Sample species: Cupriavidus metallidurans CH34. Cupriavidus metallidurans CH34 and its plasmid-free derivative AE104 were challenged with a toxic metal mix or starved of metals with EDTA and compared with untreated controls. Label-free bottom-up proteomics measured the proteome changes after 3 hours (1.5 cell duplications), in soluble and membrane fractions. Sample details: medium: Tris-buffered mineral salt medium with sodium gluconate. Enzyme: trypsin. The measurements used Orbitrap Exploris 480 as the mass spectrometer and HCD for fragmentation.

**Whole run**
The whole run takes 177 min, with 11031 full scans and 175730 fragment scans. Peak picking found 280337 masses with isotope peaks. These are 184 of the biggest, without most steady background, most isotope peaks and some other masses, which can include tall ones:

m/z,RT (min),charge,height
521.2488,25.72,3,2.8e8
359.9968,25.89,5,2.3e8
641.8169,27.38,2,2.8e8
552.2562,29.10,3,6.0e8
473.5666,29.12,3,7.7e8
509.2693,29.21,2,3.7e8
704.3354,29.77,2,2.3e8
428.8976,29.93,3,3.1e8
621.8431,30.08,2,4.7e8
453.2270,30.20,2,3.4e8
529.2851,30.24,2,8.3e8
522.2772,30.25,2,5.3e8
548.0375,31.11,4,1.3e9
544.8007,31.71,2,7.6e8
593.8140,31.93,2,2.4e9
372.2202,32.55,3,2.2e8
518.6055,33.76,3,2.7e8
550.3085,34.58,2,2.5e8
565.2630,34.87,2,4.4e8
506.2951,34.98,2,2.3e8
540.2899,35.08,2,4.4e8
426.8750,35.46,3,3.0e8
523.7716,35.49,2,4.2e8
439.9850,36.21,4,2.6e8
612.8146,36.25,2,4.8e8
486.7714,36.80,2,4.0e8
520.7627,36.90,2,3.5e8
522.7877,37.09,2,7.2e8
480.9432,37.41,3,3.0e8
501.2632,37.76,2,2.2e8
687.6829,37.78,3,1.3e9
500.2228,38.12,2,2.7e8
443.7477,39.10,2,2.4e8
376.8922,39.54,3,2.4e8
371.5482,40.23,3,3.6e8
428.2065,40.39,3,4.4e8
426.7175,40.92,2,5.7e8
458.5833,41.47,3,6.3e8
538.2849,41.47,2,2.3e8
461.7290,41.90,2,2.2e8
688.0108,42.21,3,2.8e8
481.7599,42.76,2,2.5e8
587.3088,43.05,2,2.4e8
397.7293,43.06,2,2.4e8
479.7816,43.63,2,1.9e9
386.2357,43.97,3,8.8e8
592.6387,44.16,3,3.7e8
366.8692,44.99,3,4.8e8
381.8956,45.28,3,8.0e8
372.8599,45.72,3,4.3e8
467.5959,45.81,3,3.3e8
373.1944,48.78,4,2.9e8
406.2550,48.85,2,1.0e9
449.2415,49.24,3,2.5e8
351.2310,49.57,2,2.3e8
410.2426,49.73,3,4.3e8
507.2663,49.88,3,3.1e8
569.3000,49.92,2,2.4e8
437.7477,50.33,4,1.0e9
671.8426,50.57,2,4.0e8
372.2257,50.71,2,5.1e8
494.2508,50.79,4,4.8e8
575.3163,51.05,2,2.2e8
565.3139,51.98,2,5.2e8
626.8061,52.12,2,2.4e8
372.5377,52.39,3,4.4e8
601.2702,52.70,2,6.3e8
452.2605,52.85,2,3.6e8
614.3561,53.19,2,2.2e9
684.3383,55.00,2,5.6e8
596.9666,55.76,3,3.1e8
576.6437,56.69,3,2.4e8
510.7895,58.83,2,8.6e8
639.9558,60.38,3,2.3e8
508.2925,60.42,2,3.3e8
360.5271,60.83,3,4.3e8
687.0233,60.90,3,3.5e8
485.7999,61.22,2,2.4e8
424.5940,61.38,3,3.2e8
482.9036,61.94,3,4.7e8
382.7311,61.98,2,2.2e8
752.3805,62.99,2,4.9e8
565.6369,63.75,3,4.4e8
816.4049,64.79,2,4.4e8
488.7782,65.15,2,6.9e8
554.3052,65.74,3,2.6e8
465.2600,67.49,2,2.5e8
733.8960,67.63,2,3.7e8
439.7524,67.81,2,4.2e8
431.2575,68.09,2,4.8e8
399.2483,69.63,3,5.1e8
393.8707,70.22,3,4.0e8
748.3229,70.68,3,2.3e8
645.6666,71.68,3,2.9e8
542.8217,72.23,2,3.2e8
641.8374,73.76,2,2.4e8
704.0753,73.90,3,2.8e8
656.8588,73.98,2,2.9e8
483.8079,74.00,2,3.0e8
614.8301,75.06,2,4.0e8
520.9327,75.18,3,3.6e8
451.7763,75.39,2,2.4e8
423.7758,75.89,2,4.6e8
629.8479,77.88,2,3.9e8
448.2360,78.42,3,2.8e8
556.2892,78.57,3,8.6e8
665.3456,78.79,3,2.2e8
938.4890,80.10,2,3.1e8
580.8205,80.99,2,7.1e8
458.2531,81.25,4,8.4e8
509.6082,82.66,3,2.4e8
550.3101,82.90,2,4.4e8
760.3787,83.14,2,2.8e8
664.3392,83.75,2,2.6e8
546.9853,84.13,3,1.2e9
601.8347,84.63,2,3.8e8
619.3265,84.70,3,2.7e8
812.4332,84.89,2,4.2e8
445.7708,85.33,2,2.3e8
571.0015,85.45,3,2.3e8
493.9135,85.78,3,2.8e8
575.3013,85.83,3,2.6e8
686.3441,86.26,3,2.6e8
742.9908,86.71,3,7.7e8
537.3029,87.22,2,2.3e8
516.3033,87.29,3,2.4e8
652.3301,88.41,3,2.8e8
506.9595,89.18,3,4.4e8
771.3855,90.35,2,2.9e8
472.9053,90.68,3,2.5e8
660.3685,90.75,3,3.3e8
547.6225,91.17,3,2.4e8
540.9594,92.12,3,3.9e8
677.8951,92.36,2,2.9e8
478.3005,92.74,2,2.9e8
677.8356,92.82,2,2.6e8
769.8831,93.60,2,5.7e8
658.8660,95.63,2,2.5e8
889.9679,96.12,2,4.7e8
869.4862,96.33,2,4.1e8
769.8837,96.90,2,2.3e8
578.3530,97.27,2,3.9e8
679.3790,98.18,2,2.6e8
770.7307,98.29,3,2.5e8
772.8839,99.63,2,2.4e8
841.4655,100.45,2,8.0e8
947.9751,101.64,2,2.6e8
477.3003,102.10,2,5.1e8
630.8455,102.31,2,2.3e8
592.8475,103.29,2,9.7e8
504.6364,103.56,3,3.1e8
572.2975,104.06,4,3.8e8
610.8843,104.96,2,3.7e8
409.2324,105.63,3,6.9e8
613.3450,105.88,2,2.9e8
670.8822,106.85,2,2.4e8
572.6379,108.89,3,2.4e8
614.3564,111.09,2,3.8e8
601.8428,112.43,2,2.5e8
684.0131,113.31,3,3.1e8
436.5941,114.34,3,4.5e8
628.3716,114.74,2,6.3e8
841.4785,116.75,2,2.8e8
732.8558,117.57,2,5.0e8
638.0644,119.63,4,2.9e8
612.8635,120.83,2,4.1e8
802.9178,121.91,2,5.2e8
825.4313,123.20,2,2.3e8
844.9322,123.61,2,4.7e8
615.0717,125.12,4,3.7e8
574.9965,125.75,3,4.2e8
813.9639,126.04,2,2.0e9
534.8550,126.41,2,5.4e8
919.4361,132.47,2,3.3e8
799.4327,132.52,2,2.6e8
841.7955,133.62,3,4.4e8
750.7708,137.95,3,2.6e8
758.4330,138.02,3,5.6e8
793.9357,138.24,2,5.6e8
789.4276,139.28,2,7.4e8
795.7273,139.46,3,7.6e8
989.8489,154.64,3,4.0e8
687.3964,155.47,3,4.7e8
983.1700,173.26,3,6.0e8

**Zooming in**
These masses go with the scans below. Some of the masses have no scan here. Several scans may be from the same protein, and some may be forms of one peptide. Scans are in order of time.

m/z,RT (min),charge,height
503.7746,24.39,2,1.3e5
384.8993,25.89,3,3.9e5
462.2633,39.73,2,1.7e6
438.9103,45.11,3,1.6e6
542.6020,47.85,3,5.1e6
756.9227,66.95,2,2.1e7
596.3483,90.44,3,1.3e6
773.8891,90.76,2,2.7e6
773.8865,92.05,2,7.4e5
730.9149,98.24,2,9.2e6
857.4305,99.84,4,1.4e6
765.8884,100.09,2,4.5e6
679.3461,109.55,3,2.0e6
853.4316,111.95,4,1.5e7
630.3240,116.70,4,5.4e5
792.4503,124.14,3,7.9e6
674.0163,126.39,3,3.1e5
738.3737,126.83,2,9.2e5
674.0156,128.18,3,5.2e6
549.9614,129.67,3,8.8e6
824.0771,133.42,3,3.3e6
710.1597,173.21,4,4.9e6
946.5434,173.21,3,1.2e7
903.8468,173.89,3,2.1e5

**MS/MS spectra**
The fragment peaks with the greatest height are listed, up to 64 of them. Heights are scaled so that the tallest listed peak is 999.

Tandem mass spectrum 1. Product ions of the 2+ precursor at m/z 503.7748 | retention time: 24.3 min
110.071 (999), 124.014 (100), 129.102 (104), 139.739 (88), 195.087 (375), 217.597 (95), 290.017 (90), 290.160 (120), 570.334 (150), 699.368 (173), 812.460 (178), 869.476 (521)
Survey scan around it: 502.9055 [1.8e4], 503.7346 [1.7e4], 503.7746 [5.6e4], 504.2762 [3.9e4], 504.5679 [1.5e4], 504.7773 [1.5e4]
Candidate: HGLEQPAVR
Estimated confidence: 0.99
Not ruled out: none found
From: Extra-cytoplasmic solute receptor (bug, Q1LAU8)
Fragment ions: 110.071 immonium H; 195.087 b2; 290.160 b3-H2O; 570.334 y5; 812.460 y7; 869.476 y8

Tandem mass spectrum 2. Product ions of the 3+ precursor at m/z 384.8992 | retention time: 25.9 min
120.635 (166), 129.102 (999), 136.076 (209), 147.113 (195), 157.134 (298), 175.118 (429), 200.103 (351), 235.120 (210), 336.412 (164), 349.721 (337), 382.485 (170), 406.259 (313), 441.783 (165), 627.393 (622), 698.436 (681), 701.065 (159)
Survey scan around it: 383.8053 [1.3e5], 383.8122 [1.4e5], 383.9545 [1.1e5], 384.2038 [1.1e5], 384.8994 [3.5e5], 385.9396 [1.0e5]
Candidate: AQAAIAGGKPIR
Estimated confidence: 0.99
Not ruled out: none found
From: Extra-cytoplasmic solute receptor (bug, Q1LAU8)
Fragment ions: 175.118 y1; 200.103 b2; 349.721 y7++; 406.259 y8++; 441.783 y9++; 627.393 y6; 698.436 y7

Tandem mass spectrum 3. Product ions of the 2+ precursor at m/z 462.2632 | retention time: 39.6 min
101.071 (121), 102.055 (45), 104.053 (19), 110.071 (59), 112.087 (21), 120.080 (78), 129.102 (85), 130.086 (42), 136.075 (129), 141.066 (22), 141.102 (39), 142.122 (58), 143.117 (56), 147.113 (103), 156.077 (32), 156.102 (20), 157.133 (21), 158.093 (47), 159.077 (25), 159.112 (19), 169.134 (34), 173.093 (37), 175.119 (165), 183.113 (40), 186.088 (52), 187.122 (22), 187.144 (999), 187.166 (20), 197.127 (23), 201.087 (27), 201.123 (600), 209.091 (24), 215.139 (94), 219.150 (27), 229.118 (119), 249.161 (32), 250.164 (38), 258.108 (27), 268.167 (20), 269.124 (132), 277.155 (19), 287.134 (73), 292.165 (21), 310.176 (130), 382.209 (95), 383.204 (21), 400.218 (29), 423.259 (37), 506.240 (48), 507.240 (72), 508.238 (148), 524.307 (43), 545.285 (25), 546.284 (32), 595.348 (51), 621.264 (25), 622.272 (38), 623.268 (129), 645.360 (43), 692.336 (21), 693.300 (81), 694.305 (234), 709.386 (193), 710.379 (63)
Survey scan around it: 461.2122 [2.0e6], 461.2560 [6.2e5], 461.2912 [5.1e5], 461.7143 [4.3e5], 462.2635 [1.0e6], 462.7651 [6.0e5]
Candidate: TINATLYK
Estimated confidence: 0.99
Not ruled out: none found
From: Extra-cytoplasmic solute receptor (bug, Q1LAU8)
Fragment ions: 129.102 y1-H2O; 130.086 y1-NH3; 136.075 immonium Y; 147.113 y1; 187.144 a2; 197.127 b2-H2O; 215.139 b2; 269.124 internal NAT-H2O; 287.134 internal NAT; 292.165 y2-H2O; 310.176 y2; 382.209 b4-H2O; 400.218 b4; 423.259 y3; 524.307 y4; 595.348 y5; 709.386 y6

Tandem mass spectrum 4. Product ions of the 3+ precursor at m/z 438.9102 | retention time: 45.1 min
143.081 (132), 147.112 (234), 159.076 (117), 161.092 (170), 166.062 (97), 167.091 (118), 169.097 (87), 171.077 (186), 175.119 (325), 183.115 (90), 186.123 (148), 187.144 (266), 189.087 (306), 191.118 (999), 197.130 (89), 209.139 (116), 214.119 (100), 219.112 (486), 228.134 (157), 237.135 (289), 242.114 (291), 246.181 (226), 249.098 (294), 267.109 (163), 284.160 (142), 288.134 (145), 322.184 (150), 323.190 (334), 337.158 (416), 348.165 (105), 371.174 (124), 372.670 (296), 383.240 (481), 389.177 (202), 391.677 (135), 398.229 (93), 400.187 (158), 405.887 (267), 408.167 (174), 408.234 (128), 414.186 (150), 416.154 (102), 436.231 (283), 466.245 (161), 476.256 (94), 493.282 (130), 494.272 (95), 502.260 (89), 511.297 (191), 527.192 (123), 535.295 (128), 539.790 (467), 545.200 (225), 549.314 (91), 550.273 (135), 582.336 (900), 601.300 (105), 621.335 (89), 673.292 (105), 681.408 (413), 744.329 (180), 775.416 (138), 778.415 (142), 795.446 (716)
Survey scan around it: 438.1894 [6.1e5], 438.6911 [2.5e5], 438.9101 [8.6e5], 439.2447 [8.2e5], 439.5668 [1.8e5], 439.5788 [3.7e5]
Candidate: FASTINVAQHVK
Estimated confidence: 0.99
Not ruled out: none found
From: Extra-cytoplasmic solute receptor (bug, Q1LAU8)
Fragment ions: 147.112 y1; 191.118 a2; 219.112 b2; 246.181 y2; 288.134 b3-H2O; 383.240 y3; 389.177 b4-H2O; 398.229 y7++; 436.231 internal VAQH; 494.272 y4-NH3; 502.260 b5-H2O; 511.297 y4; 582.336 y5; 681.408 y6; 778.415 y7-NH3; 795.446 y7

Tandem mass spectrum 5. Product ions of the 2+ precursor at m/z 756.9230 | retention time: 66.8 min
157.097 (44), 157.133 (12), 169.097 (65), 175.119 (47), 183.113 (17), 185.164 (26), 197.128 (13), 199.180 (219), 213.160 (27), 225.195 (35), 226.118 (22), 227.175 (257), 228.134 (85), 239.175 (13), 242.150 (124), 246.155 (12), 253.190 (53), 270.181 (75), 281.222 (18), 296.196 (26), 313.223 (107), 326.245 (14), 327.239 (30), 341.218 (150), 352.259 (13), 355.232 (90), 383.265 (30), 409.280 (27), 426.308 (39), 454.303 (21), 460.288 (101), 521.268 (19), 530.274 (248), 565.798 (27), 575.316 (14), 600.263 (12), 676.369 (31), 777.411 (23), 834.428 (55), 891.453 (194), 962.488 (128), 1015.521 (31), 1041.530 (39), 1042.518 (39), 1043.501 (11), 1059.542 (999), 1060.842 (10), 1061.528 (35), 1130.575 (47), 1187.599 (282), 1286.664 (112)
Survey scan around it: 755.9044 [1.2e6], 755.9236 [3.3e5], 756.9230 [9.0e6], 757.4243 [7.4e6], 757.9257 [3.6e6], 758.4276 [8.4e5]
Candidate: ILVGAPAGGTTDTLAR
Estimated confidence: 0.99
Not ruled out: none found
From: Extra-cytoplasmic solute receptor (bug, Q1LAU8)
Fragment ions: 157.097 internal VG; 169.097 internal AP; 175.119 y1; 185.164 internal LV-CO; 199.180 a2; 213.160 internal LV; 226.118 internal GAP; 227.175 b2; 228.134 internal VGA; 246.155 y2; 270.181 internal LVG; 326.245 b3; 341.218 internal LVGA; 383.265 b4; 426.308 a5; 454.303 b5; 460.288 y4; 521.268 y11-H2O++; 530.274 y11++; 565.798 y12++; 575.316 y5; 676.369 y6; 777.411 y7; 834.428 y8; 891.453 y9; 962.488 y10; 1041.530 y11-H2O; 1042.518 y11-NH3; 1059.542 y11; 1130.575 y12; 1187.599 y13; 1286.664 y14

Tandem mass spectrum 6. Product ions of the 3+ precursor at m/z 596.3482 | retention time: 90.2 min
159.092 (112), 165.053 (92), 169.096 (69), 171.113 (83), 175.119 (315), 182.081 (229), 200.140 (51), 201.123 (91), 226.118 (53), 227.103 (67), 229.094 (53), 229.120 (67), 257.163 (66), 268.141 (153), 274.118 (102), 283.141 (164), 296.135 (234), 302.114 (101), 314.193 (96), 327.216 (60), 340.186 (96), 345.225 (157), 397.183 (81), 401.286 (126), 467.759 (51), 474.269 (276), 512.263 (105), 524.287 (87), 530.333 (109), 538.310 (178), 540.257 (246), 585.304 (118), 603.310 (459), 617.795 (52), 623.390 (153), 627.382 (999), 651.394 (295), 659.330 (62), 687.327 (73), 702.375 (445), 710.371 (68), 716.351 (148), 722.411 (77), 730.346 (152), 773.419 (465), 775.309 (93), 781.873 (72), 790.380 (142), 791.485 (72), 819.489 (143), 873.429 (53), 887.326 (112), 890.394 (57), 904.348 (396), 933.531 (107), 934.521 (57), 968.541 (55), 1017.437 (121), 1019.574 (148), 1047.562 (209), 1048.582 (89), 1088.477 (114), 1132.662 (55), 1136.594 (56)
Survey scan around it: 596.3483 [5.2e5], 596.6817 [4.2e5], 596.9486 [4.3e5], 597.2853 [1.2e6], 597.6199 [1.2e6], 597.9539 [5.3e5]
Candidate: VARPNLPANNIPELIR
Estimated confidence: 0.99
Not ruled out: none found
From: Extra-cytoplasmic solute receptor (bug, Q1LAU8)
Fragment ions: 171.113 b2; 175.119 y1; 283.141 internal PAN; 314.193 y5++; 327.216 b3; 340.186 internal IPE; 397.183 internal PANN; 401.286 y3; 524.287 b10++; 530.333 y4; 538.310 b5; 627.382 y5; 651.394 b6; 722.411 y13-NH3++; 791.485 a8; 819.489 b8; 933.531 b9; 968.541 y8; 1019.574 a10; 1047.562 b10

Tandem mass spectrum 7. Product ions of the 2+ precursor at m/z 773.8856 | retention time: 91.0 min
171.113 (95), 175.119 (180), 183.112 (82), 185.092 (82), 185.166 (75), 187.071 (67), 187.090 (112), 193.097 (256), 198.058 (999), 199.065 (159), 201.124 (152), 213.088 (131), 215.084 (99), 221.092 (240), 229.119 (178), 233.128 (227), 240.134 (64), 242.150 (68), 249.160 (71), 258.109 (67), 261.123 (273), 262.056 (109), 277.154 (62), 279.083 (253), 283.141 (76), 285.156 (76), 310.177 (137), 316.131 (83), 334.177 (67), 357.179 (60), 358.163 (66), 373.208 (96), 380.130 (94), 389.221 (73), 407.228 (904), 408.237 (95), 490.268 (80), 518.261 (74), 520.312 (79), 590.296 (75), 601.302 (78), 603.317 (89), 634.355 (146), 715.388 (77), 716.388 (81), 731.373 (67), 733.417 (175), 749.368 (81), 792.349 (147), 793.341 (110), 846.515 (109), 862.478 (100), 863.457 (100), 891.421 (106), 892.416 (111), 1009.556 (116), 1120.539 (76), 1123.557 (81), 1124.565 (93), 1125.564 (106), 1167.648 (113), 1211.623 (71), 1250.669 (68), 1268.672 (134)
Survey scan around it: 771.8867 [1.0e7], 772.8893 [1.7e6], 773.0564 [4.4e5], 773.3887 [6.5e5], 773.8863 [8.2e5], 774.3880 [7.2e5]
Candidate: MM[Oxidation]TGTYIVNIPYK
Estimated confidence: 0.75
Not ruled out: M[Oxidation]MTGTYIVNIPYK (0.25)
From: Extra-cytoplasmic solute receptor (bug, Q1LAU8)
Fragment ions (first sequence): 215.084 b2-CH4SO; 279.083 b2; 310.177 y2; 316.131 b3-CH4SO; 380.130 b3; 389.221 y3-H2O; 407.228 y3; 490.268 internal YIVN; 520.312 y4; 634.355 y5; 716.388 y6-NH3; 733.417 y6; 846.515 y7; 1009.556 y8; 1167.648 y10; 1250.669 y11-H2O; 1268.672 y11

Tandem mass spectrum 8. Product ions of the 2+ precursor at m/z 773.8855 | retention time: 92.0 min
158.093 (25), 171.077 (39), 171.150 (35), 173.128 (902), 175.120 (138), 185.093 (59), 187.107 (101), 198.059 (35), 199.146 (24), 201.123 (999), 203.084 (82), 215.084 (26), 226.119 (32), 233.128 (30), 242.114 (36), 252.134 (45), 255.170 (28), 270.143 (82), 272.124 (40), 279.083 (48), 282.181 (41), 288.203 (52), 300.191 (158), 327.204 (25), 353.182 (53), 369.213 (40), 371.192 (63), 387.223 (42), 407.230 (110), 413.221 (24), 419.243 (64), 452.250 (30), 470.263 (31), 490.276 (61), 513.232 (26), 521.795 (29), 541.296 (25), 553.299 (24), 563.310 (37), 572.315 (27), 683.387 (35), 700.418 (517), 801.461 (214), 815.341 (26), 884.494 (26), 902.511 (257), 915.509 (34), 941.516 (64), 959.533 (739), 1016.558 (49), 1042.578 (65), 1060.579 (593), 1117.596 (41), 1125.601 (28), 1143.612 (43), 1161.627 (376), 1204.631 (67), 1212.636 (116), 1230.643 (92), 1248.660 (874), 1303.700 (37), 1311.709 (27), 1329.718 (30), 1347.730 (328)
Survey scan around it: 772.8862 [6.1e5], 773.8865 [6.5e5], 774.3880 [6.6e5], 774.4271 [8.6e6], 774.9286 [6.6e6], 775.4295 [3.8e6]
Candidate: MM[Oxidation]TGTYIVNIPYK
Estimated confidence: 0.30
Not ruled out: M[Oxidation]MTGTYIVNIPYK (0.30)
From: Extra-cytoplasmic solute receptor (bug, Q1LAU8), if the peptide is right
Fragment ions (first sequence): 215.084 b2-CH4SO; 279.083 b2; 407.230 y3
Likely interfering peptide: TVVSTTGTTPLAMIR (2+, m/z 774.43): 175.120 y1; 201.123 b2; 288.203 y2; 300.191 b3; 387.223 b4; 419.243 y3; 700.418 y6; 801.461 y7; 902.511 y8; 959.533 y9; 1060.579 y10; 1161.627 y11; 1248.660 y12; 1347.730 y13

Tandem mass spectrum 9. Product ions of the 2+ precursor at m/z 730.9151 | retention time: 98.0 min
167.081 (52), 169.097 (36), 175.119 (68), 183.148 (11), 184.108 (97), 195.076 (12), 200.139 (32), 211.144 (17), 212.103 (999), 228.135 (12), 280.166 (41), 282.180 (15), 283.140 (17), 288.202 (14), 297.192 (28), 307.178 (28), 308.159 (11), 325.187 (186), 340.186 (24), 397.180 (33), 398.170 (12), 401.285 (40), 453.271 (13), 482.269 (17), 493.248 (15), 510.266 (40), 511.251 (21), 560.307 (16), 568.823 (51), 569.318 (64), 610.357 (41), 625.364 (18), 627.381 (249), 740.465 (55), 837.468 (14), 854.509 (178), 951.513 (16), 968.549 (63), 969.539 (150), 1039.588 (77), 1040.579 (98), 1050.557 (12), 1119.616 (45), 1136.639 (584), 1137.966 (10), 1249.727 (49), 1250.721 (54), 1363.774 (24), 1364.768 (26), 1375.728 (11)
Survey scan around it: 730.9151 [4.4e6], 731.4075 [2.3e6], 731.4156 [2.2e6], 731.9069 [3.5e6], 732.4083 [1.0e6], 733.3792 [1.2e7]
Compared with scan 6, the neutral mass is about 326.21 Da lighter. Recurring here: scan 6's y1, y3, y5 and y8. Shifted by that mass: that scan's b5 to 212.103 (b2 here), b6 to 325.187 (b3 here).
Candidate: PNLPANNIPELIR
Estimated confidence: 0.99
Not ruled out: none found
From: Extra-cytoplasmic solute receptor (bug, Q1LAU8)
Fragment ions: 169.097 internal PA; 175.119 y1; 183.148 internal LP-CO; 184.108 a2; 195.076 b2-NH3; 200.139 internal NL-CO; 211.144 internal LP; 212.103 b2; 228.135 internal NL; 282.180 internal LPA; 283.140 internal PAN; 288.202 y2; 297.192 a3; 307.178 b3-H2O; 308.159 b3-NH3; 325.187 b3; 340.186 internal IPE; 397.180 internal PANN; 401.285 y3; 453.271 internal IPEL; 510.266 internal PANNI; 560.307 y10-NH3++; 568.823 y10++; 610.357 y5-NH3; 625.364 y11++; 627.381 y5; 740.465 y6; 854.509 y7; 968.549 y8; 1039.588 y9; 1119.616 y10-NH3; 1136.639 y10; 1249.727 y11; 1250.721 y11 isotope; 1363.774 y12; 1364.768 y12 isotope

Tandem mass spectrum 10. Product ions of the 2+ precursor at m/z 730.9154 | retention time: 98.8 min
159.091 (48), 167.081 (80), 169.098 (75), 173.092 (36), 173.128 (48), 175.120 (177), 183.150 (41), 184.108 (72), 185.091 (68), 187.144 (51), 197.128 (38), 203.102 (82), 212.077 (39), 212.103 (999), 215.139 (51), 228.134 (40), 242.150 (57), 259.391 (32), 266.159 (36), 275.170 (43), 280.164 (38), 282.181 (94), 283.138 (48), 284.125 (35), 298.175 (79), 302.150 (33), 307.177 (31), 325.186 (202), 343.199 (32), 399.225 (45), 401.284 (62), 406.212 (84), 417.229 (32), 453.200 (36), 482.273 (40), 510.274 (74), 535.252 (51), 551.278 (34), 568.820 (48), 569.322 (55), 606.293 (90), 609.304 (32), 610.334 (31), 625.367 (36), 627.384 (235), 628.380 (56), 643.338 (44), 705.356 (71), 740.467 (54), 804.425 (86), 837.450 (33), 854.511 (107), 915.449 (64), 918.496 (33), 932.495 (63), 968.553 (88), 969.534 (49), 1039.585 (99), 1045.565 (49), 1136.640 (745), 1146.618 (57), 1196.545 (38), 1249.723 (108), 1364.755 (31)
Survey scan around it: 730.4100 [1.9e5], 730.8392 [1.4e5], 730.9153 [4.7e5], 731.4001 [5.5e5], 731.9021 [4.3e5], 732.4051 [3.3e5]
The same precursor as scan 9. The peaks in common include scan 9's y6, y7, y8, y9, y10, y10++, y11 and y11++.
Candidate: PNLPANNIPELIR
Estimated confidence: 0.99
Not ruled out: none found
From: Extra-cytoplasmic solute receptor (bug, Q1LAU8)
Fragment ions: 169.098 internal PA; 175.120 y1; 184.108 a2; 212.103 b2; 228.134 internal NL; 282.181 internal LPA; 283.138 internal PAN; 307.177 b3-H2O; 325.186 b3; 401.284 y3; 568.820 y10++; 569.322 y10++ isotope; 625.367 y11++; 627.384 y5; 740.467 y6; 854.511 y7; 968.553 y8; 1039.585 y9; 1136.640 y10; 1249.723 y11

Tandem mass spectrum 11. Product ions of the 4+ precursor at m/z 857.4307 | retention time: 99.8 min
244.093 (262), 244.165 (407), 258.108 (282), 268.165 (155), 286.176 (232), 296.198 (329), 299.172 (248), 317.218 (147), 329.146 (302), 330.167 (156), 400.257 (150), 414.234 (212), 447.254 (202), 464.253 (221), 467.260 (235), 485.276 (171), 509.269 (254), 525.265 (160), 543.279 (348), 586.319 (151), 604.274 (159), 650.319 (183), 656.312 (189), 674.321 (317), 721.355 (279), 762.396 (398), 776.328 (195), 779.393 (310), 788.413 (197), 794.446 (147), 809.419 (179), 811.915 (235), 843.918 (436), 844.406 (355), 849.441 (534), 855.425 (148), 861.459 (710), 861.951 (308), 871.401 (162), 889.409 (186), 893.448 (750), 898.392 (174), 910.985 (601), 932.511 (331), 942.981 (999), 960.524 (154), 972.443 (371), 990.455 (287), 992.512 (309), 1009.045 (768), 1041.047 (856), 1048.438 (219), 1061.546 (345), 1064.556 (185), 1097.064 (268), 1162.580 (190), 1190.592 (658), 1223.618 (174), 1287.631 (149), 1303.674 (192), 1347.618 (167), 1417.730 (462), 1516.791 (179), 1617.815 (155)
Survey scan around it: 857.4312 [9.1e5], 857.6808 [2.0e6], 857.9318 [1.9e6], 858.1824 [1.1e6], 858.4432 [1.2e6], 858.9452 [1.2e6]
Candidate: TIAQEMSQTLDQPVVVENRPGAGGNIAADM[Oxidation]VAK
Estimated confidence: 0.99
Not ruled out: none found
From: Extra-cytoplasmic solute receptor (bug, Q1LAU8)
Fragment ions: 244.093 internal DQ; 258.108 internal QE; 268.165 b3-H2O; 286.176 b3; 296.198 internal PVV; 299.172 internal NIA; 317.218 y3; 329.146 internal AQE; 330.167 internal TLD; 400.257 y4-CH4SO; 414.234 b4; 464.253 y4; 525.265 b5-H2O; 543.279 b5; 586.319 y6-CH4SO; 650.319 y6; 656.312 b6-H2O; 674.321 b6; 721.355 y7; 779.393 y16++; 811.915 y17-CH4SO++; 843.918 y17++; 871.401 b8-H2O; 889.409 b8; 893.448 y18++; 910.985 y19-CH4SO++; 942.981 y19++; 960.524 y20-CH4SO++; 972.443 b9-H2O; 990.455 b9; 992.512 y20++; 1009.045 y21-CH4SO++; 1041.047 y21++; 1061.546 b19-H2O++; 1162.580 y23++; 1190.592 y13; 1287.631 y14

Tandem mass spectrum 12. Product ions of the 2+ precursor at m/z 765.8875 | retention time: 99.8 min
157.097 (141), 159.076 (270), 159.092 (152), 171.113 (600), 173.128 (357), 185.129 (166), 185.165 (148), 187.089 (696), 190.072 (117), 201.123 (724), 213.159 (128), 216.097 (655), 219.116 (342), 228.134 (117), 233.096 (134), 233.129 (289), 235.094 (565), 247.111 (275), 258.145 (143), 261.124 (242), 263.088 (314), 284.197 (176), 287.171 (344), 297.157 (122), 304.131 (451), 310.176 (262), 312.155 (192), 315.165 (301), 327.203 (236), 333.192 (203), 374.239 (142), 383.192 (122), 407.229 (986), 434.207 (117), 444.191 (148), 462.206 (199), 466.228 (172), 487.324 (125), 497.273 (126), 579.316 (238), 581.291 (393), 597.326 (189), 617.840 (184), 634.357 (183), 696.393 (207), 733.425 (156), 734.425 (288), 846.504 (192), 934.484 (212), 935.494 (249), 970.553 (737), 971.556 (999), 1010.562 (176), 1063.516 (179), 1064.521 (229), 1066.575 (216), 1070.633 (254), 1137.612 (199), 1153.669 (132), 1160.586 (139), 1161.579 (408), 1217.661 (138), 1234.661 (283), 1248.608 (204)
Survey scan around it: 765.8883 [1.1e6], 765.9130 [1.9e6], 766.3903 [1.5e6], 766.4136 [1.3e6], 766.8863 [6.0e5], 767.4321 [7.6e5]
Candidate: MMTGTYIVNIPYK
Estimated confidence: 0.90
Not ruled out: none found
From: Extra-cytoplasmic solute receptor (bug, Q1LAU8)
Fragment ions: 235.094 a2; 263.088 b2; 310.176 y2; 407.229 y3; 634.357 y5; 733.425 y6; 846.504 y7
Likely interfering peptide: SAGVM[Oxidation]VPDVATLVQK (2+, m/z 765.91): 159.076 b2; 216.097 b3; 315.165 b4; 374.239 y3; 487.324 y4; 970.553 y9

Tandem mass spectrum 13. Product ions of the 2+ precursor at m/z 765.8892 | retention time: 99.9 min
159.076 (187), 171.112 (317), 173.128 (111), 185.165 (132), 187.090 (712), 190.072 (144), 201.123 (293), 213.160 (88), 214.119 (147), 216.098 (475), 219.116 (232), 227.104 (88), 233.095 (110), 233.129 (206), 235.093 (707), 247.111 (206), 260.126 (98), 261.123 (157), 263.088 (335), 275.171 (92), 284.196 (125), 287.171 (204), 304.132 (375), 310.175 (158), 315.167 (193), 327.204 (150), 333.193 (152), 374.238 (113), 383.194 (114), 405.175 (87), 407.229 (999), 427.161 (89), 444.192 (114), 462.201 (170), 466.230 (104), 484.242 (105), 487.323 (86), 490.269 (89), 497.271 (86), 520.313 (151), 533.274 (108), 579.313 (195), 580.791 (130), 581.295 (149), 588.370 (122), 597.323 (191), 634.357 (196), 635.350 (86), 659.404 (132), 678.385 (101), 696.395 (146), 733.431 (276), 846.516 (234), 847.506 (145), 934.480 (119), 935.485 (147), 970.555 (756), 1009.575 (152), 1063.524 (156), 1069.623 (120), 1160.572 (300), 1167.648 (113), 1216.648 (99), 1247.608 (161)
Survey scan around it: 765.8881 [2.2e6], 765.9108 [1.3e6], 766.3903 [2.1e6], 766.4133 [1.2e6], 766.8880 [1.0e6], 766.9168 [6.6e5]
The same precursor as scan 12 and at about the same time. Recurring here: scan 12's b2, y2, y3, y5, y6 and y7.
Candidate: MMTGTYIVNIPYK
Estimated confidence: 0.99
Not ruled out: none found
From: Extra-cytoplasmic solute receptor (bug, Q1LAU8)
Fragment ions: 235.093 a2; 260.126 internal TGT; 263.088 b2; 310.175 y2; 327.204 internal IVN; 407.229 y3; 490.269 internal YIVN; 520.313 y4; 634.357 y5; 733.431 y6; 846.516 y7; 1009.575 y8; 1167.648 y10
Likely interfering peptide: SAGVM[Oxidation]VPDVATLVQK (2+, m/z 765.91): 159.076 b2; 216.098 b3; 275.171 y2; 315.167 b4; 374.238 y3; 462.201 b5; 487.323 y4; 588.370 y5; 970.555 y9; 1069.623 y10

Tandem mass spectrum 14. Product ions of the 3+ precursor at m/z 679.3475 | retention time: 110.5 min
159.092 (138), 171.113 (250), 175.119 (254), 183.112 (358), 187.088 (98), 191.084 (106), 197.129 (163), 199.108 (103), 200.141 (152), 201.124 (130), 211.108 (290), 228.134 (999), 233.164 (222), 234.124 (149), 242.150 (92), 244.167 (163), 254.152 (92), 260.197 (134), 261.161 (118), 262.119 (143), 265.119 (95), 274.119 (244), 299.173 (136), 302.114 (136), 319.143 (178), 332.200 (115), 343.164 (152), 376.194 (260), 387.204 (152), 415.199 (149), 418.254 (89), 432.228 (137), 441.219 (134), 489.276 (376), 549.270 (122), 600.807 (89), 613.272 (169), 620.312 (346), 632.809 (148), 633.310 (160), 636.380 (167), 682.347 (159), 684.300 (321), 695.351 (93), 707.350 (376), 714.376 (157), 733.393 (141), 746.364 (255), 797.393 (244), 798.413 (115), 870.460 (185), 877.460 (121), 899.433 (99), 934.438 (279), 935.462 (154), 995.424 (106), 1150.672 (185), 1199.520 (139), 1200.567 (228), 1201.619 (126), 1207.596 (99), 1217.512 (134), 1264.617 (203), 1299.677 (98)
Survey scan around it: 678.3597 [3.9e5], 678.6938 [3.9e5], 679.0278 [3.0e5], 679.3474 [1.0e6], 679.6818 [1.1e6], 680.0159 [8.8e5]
Candidate: LNFGIGAVGSSVHLAGDM[Oxidation]FK
Estimated confidence: 0.99
Not ruled out: none found
From: Extra-cytoplasmic solute receptor (bug, Q1LAU8)
Fragment ions: 200.141 a2; 211.108 b2-NH3; 228.134 b2; 242.150 internal IGA; 299.173 internal GIGA; 319.143 internal NFG; 415.199 b4-NH3; 432.228 b4; 441.219 y3; 549.270 y5-CH4SO; 600.807 y12-CH4SO++; 613.272 y5; 620.312 y6-CH4SO; 632.809 y12++; 633.310 y12++ isotope; 682.347 y13++; 684.300 y6; 714.376 y15-CH4SO++; 733.393 y7-CH4SO; 746.364 y15++; 797.393 y7; 798.413 b17++; 870.460 y8-CH4SO; 934.438 y8; 1207.596 y11; 1264.617 y12; 1299.677 y13-CH4SO

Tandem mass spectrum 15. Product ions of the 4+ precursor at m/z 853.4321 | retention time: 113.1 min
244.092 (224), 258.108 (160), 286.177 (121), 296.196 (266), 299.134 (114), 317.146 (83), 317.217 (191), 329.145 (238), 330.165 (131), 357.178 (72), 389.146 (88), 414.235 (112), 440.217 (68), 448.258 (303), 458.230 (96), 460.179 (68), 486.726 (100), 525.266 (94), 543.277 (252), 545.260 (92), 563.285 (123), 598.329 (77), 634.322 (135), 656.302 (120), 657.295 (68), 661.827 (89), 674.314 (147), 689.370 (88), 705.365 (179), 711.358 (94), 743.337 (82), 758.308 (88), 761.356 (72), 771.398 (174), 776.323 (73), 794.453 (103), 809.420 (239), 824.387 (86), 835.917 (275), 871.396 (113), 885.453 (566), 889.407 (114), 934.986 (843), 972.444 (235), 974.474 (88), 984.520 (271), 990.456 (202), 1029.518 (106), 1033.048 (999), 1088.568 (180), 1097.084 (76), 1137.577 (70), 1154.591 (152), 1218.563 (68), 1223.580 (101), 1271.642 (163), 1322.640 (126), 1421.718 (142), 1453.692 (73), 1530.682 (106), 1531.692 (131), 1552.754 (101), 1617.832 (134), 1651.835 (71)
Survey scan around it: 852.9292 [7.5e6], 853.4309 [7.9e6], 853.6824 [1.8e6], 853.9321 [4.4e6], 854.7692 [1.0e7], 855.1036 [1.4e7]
Compared with scan 11, the neutral mass is about 15.99 Da lighter. Shared peaks include scan 11's b3, b4, b5, b6, b8, b9 and y3. Moved by the same mass, divided by the ion's charge: scan 11's y4 to 448.258, y6 to 634.322, y7 to 705.365, y14 to 1271.642, y16++ to 771.398.
Candidate: TIAQEMSQTLDQPVVVENRPGAGGNIAADMVAK
Estimated confidence: 0.99
Not ruled out: none found
From: Extra-cytoplasmic solute receptor (bug, Q1LAU8)
Fragment ions: 244.092 internal DQ; 258.108 internal QE; 286.177 b3; 296.196 internal PVV; 299.134 internal SQT-H2O; 317.146 internal SQT; 317.217 y3; 329.145 internal AQE; 330.165 internal TLD; 357.178 internal LDQ; 389.146 internal QEM; 414.235 b4; 440.217 internal DQPV; 448.258 y4; 458.230 y9-NH3++; 525.266 b5-H2O; 543.277 b5; 563.285 y5; 634.322 y6; 656.302 b6-H2O; 657.295 b6-NH3; 674.314 b6; 705.365 y7; 743.337 b7-H2O; 761.356 b7; 771.398 y16++; 835.917 y17++; 871.396 b8-H2O; 885.453 y18++; 889.407 b8; 934.986 y19++; 972.444 b9-H2O; 984.520 y20++; 990.456 b9; 1033.048 y21++; 1088.568 y22-NH3++; 1097.084 y22++; 1137.577 precursor+++; 1154.591 y23++; 1218.563 b11; 1271.642 y14

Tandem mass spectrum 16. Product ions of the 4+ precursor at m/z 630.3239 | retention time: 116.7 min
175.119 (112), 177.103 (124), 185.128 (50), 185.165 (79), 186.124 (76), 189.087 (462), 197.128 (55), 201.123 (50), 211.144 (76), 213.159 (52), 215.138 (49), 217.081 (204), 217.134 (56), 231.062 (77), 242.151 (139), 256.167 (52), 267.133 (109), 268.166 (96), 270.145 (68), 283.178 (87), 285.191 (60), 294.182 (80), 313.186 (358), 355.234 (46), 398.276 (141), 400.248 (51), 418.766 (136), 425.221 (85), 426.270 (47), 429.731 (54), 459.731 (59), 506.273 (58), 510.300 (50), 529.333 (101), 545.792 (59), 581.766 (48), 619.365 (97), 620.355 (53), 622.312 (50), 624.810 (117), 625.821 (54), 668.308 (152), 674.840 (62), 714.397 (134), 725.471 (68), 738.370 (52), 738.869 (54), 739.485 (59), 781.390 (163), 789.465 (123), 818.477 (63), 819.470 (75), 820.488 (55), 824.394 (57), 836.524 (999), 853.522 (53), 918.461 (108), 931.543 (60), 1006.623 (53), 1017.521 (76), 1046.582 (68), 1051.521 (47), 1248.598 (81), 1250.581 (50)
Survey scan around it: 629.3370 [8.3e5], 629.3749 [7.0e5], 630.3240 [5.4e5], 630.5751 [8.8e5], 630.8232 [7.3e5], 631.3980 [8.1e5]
Candidate: SEPGKLNFGIGAVGSSVHLAGDMFK
Estimated confidence: 0.90
Not ruled out: none found
From: Extra-cytoplasmic solute receptor (bug, Q1LAU8)
Fragment ions: 189.087 a2; 217.081 b2; 242.151 internal IGA; 283.178 internal PGK; 294.182 y2; 425.221 y3; 459.731 y8++; 510.300 internal PGKLN; 624.810 y12++; 625.821 precursor-H2O++++; 668.308 y6; 738.370 y15++; 738.869 y15++ isotope; 781.390 y7; 918.461 y8; 1017.521 y9; 1248.598 y12

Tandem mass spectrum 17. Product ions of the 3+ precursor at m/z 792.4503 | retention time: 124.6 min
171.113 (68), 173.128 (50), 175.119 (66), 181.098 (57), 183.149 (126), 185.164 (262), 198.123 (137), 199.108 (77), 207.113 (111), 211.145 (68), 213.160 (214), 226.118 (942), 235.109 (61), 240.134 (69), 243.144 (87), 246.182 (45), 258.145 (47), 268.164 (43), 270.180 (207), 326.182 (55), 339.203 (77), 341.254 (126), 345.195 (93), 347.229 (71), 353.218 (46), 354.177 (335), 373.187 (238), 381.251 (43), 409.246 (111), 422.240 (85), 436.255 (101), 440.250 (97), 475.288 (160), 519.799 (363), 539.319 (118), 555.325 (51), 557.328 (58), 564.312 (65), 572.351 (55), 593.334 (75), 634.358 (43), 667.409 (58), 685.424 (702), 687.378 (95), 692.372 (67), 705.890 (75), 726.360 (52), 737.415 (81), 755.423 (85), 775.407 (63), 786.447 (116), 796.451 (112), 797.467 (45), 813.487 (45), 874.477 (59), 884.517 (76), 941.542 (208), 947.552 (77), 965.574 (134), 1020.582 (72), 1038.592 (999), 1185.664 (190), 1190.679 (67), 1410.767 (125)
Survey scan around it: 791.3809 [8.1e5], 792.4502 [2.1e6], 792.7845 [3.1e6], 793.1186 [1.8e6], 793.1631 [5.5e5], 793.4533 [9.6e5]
Candidate: VLGVTSPTPLPQFPGAQPIGATVK
Estimated confidence: 0.99
Not ruled out: none found
From: Extra-cytoplasmic solute receptor (bug, Q1LAU8)
Fragment ions: 171.113 internal LG; 181.098 internal PT-H2O; 183.149 internal PL-CO; 185.164 a2; 198.123 internal PQ-CO; 199.108 internal PT; 211.145 internal PL; 213.160 b2; 226.118 internal PQ; 240.134 internal GVT-H2O; 246.182 y2; 258.145 internal GVT; 268.164 internal PIG; 270.180 b3; 339.203 internal LPQ; 347.229 y3; 354.177 internal PGAQ; 373.187 internal PQF; 409.246 internal PTPL; 436.255 internal PLPQ; 440.250 internal PIGAT; 475.288 y5; 519.799 y11++; 539.319 b6-H2O; 557.328 b6; 564.312 internal PGAQPI; 593.334 y12++; 634.358 internal PTPLPQ; 667.409 y7-H2O; 685.424 y7; 705.890 y14++; 737.415 b8-H2O; 755.423 b8; 786.447 precursor-H2O+++; 796.451 y8-NH3; 813.487 y8; 884.517 y9; 941.542 y10; 947.552 b10-H2O; 965.574 b10; 1020.582 y11-H2O; 1038.592 y11; 1185.664 y12; 1190.679 b12; 1410.767 y14

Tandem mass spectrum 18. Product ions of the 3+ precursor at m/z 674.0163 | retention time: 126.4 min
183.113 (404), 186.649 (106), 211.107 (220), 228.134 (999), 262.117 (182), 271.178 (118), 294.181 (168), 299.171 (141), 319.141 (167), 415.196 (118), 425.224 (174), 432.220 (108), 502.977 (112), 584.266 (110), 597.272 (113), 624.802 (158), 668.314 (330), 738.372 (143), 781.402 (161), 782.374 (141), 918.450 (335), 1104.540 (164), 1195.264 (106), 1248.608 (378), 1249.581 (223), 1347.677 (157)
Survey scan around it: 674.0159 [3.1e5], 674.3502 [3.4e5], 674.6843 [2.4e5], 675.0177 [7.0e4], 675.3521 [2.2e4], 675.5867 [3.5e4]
Compared with scan 14, the neutral mass is about 15.99 Da lighter. The peaks in common include scan 14's b2 and b4. Moved by the same mass: scan 14's y3 to 425.224, y5 to 597.272, y6 to 668.314, y7 to 781.402, y8 to 918.450.
Candidate: LNFGIGAVGSSVHLAGDMFK
Estimated confidence: 0.99
Not ruled out: none found
From: Extra-cytoplasmic solute receptor (bug, Q1LAU8)
Fragment ions: 211.107 b2-NH3; 228.134 b2; 262.117 y4-NH3++; 294.181 y2; 299.171 internal GIGA; 319.141 internal NFG; 415.196 b4-NH3; 425.224 y3; 432.220 b4; 597.272 y5; 624.802 y12++; 668.314 y6; 738.372 y15++; 781.402 y7; 918.450 y8; 1104.540 y10; 1248.608 y12; 1347.677 y13

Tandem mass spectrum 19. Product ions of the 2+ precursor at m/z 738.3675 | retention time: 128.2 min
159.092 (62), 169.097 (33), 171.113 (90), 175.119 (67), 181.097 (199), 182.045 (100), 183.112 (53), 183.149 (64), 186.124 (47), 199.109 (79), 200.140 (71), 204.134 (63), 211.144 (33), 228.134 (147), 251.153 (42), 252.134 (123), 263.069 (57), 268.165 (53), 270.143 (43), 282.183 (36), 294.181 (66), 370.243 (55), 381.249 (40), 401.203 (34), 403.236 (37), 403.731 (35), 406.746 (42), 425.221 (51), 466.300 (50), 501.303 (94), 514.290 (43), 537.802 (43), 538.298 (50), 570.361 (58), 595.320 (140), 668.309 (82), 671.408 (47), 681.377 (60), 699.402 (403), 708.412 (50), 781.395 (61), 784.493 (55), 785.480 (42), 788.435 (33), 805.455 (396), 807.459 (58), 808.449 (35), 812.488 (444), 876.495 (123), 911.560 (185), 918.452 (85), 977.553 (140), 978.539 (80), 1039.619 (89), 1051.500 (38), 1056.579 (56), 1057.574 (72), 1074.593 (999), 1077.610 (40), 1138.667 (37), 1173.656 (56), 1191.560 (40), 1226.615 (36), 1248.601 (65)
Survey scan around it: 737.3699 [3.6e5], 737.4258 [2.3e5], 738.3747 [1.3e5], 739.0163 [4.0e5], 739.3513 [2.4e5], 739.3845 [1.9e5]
Relative to scan 18, this peptide measures about 544.31 Da lighter. Shared peaks include that scan's y2, y3, y6, y7, y8 and y12.
Candidate: GAVGSSVHLAGDMFK
Estimated confidence: 0.70
Not ruled out: none found
From: Extra-cytoplasmic solute receptor (bug, Q1LAU8), if the peptide is right
Fragment ions: 200.140 a3; 228.134 b3; 294.181 y2; 425.221 y3; 668.309 y6; 781.395 y7; 918.452 y8; 1248.601 y12

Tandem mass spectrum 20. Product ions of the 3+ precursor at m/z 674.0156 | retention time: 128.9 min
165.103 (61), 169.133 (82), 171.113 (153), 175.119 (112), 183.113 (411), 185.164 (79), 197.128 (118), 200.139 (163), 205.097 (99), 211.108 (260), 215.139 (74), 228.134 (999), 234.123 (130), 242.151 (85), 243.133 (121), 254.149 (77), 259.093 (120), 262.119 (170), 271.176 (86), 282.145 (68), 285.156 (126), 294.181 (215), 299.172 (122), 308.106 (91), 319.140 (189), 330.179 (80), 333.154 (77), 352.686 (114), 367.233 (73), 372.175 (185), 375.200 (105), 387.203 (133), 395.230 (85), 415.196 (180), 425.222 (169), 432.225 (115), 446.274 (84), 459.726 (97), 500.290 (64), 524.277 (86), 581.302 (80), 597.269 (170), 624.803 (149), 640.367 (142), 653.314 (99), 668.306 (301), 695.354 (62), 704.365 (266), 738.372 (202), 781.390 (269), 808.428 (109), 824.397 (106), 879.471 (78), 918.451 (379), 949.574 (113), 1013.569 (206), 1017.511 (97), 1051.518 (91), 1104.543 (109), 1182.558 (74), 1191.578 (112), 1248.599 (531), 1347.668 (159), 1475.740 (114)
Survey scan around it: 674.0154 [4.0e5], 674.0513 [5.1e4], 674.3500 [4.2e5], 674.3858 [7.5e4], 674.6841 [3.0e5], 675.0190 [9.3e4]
The same precursor as scan 18, but 2 min later. Shared peaks include that scan's y6, y7, y8, y10, y12, y12++, y13 and y15++.
Candidate: LNFGIGAVGSSVHLAGDMFK
Estimated confidence: 0.99
Not ruled out: none found
From: Extra-cytoplasmic solute receptor (bug, Q1LAU8)
Fragment ions: 171.113 internal GI; 200.139 a2; 205.097 internal FG; 211.108 b2-NH3; 228.134 b2; 242.151 internal IGA; 262.119 y4-NH3++; 285.156 internal GAVG; 294.181 y2; 299.172 internal GIGA; 319.140 internal NFG; 375.200 b3; 415.196 b4-NH3; 425.222 y3; 432.225 b4; 459.726 y8++; 597.269 y5; 624.803 y12++; 668.306 y6; 738.372 y15++; 781.390 y7; 918.451 y8; 1017.511 y9; 1104.543 y10; 1191.578 y11; 1248.599 y12; 1347.668 y13; 1475.740 y15

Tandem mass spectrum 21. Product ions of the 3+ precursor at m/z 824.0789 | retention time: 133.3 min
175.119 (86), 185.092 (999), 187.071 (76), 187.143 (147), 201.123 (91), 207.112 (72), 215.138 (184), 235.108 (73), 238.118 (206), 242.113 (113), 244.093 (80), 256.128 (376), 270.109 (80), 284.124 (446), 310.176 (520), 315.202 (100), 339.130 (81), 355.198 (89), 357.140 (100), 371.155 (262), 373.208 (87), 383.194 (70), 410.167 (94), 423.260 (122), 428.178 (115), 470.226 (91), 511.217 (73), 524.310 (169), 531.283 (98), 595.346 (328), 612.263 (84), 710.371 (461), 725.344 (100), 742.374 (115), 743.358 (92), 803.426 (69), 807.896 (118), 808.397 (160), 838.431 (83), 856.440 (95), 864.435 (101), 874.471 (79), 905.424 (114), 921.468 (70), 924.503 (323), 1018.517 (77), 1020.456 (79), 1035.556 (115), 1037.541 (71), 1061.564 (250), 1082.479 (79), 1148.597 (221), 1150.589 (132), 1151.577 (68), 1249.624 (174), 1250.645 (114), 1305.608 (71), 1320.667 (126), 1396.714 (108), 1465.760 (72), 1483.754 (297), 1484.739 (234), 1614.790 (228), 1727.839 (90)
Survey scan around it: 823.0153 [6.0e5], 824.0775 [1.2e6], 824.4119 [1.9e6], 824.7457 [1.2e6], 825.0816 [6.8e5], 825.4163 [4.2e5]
Against scan 3, the neutral mass is about 1546.70 Da heavier. The peaks in common include that scan's y2, y3, y4 and y5.
Candidate: SPADGTTLLMSFTSHTIN[Deamidated]ATLYK
Estimated confidence: 0.99
Not ruled out: none found
From: Extra-cytoplasmic solute receptor (bug, Q1LAU8)
Fragment ions: 185.092 b2; 187.071 internal AD; 187.143 internal TL-CO; 207.112 internal SF-CO; 215.138 internal TL; 235.108 internal SF; 238.118 b3-H2O; 244.093 internal ADG; 256.128 b3; 284.124 internal PAD; 310.176 y2; 371.155 b4; 373.208 internal GTTL; 410.167 b5-H2O; 423.260 y3; 428.178 b5; 511.217 b6-H2O; 524.310 y4; 531.283 y9++; 595.346 y5; 612.263 b7-H2O; 710.371 y6; 725.344 b8-H2O; 742.374 y13++; 743.358 b8; 807.896 y14++; 808.397 y14++ isotope; 838.431 b9-H2O; 856.440 b9; 864.435 y15++; 924.503 y8; 1061.564 y9; 1148.597 y10; 1249.624 y11; 1396.714 y12; 1483.754 y13; 1614.790 y14

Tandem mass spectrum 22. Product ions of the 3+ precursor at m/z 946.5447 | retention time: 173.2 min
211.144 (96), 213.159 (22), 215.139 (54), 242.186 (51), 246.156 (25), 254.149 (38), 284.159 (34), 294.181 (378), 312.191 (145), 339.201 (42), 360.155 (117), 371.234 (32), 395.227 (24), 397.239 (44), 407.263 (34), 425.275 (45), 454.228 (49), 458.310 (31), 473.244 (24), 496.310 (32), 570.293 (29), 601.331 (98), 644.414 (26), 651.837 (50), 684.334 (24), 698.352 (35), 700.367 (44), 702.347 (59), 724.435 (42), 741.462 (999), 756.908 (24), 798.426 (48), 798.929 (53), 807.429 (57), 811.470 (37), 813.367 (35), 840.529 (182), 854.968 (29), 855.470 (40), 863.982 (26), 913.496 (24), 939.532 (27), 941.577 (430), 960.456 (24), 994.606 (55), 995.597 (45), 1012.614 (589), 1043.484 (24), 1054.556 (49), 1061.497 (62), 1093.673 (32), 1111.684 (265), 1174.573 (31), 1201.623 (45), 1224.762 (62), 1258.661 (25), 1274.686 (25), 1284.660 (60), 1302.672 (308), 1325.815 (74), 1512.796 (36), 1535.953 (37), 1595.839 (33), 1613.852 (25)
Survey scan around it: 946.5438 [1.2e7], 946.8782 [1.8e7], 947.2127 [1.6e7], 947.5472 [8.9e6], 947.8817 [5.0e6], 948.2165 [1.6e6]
Candidate: KLPFDPIQDFTPITLVATVPSVLVAR
Estimated confidence: 0.99
Not ruled out: none found
From: Extra-cytoplasmic solute receptor (bug, Q1LAU8)
Fragment ions: 211.144 internal LP; 213.159 internal LV; 215.139 internal IT; 242.186 b2; 246.156 y2; 284.159 internal VPS; 294.181 internal TPI-H2O; 312.191 internal TPI; 339.201 internal PIQ; 360.155 internal PFD; 371.234 y7++; 425.275 internal PITL; 454.228 internal DPIQ; 458.310 y4; 496.310 internal PSVLV; 570.293 internal PFDPI; 601.331 b5; 644.414 y6; 651.837 b11++; 698.352 internal PFDPIQ; 700.367 b12++; 702.347 internal PIQDFT; 724.435 y7-NH3; 741.462 y7; 756.908 b13++; 798.426 b14-H2O++; 798.929 b14-H2O++ isotope; 807.429 b14++; 811.470 b7; 840.529 y8; 854.968 b15-H2O++; 855.470 b15-H2O++ isotope; 863.982 b15++; 939.532 b8; 941.577 y9; 994.606 y10-H2O; 995.597 y10-NH3; 1012.614 y10; 1054.556 b9; 1093.673 y11-H2O; 1111.684 y11; 1201.623 b10; 1224.762 y12; 1284.660 b11-H2O; 1302.672 b11; 1325.815 y13; 1512.796 b13; 1535.953 y15; 1595.839 b14-H2O; 1613.852 b14

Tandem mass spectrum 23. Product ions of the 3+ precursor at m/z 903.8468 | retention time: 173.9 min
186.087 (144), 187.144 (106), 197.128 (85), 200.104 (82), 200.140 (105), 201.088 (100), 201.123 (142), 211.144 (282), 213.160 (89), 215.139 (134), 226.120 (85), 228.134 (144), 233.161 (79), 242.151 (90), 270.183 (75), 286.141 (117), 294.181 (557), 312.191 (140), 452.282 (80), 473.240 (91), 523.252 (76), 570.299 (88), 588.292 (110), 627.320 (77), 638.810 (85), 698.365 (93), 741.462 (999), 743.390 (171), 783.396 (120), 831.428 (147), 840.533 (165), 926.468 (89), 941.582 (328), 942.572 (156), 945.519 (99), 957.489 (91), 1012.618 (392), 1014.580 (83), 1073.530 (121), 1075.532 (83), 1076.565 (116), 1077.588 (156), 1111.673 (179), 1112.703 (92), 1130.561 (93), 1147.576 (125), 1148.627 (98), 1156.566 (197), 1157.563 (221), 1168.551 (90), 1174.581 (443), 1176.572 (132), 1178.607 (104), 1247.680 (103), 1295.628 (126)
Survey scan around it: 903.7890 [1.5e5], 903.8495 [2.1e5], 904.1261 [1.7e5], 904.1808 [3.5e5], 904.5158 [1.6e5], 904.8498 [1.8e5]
Relative to scan 22, this peptide measures about 128.09 Da lighter. The peaks in common include that scan's y7, y8, y9, y10 and y11. Shifted by that mass: scan 22's b5 to 473.240 (b4 here), b9 to 926.468 (b8 here), b10 to 1073.530 (b9 here), b11 to 1174.581 (b10 here).
Candidate: LPFDPIQDFTPITLVATVPSVLVAR
Estimated confidence: 0.90
Not ruled out: none found
From: Extra-cytoplasmic solute receptor (bug, Q1LAU8)
Fragment ions: 187.144 internal IT-CO; 197.128 internal VP; 201.123 internal TV; 211.144 b2; 213.160 internal LV; 215.139 internal IT; 242.151 internal IQ; 294.181 internal TPI-H2O; 312.191 internal TPI; 473.240 b4; 570.299 b5; 741.462 y7; 840.533 y8; 926.468 b8; 941.582 y9; 1012.618 y10; 1073.530 b9; 1111.673 y11; 1156.566 b10-H2O; 1157.563 b10-NH3; 1174.581 b10

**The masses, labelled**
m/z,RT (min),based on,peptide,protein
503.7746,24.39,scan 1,HGLEQPAVR,bug
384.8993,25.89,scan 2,AQAAIAGGKPIR,bug
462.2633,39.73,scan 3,TINATLYK,bug
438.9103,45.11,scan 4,FASTINVAQHVK,bug
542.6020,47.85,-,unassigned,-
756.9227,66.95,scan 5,ILVGAPAGGTTDTLAR,bug
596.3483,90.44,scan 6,VARPNLPANNIPELIR,bug
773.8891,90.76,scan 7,MM[Oxidation]TGTYIVNIPYK (site uncertain),bug
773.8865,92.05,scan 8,MM[Oxidation]TGTYIVNIPYK (only a guess),"bug, if the peptide is right"
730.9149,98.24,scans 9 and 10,PNLPANNIPELIR,bug
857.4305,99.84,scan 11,TIAQEMSQTLDQPVVVENRPGAGGNIAADM[Oxidation]VAK,bug
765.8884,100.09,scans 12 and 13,MMTGTYIVNIPYK,bug
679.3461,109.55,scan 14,LNFGIGAVGSSVHLAGDM[Oxidation]FK,bug
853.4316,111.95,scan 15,TIAQEMSQTLDQPVVVENRPGAGGNIAADMVAK,bug
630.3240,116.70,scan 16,SEPGKLNFGIGAVGSSVHLAGDMFK,bug
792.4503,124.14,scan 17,VLGVTSPTPLPQFPGAQPIGATVK,bug
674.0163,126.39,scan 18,LNFGIGAVGSSVHLAGDMFK,bug
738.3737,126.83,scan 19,GAVGSSVHLAGDMFK (uncertain),"bug, if the peptide is right"
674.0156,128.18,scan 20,LNFGIGAVGSSVHLAGDMFK,bug
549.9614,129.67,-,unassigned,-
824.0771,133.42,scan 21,SPADGTTLLMSFTSHTIN[Deamidated]ATLYK,bug
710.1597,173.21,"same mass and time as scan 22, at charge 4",KLPFDPIQDFTPITLVATVPSVLVAR,bug
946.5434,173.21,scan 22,KLPFDPIQDFTPITLVATVPSVLVAR,bug
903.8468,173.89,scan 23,LPFDPIQDFTPITLVATVPSVLVAR,bug

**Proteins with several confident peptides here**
- Scans 1, 2, 3, 4, 5, 6, 7, 9, 10, 11, 12, 13, 14, 15, 16, 17, 18, 20, 21, 22 and 23: 15 peptides of Extra-cytoplasmic solute receptor (bug, Q1LAU8). These scans cover residues 46-168, 172-209, 227-238, 244-267 and 297-305 of its 346 residues. Scans 8 and 19 may belong here too.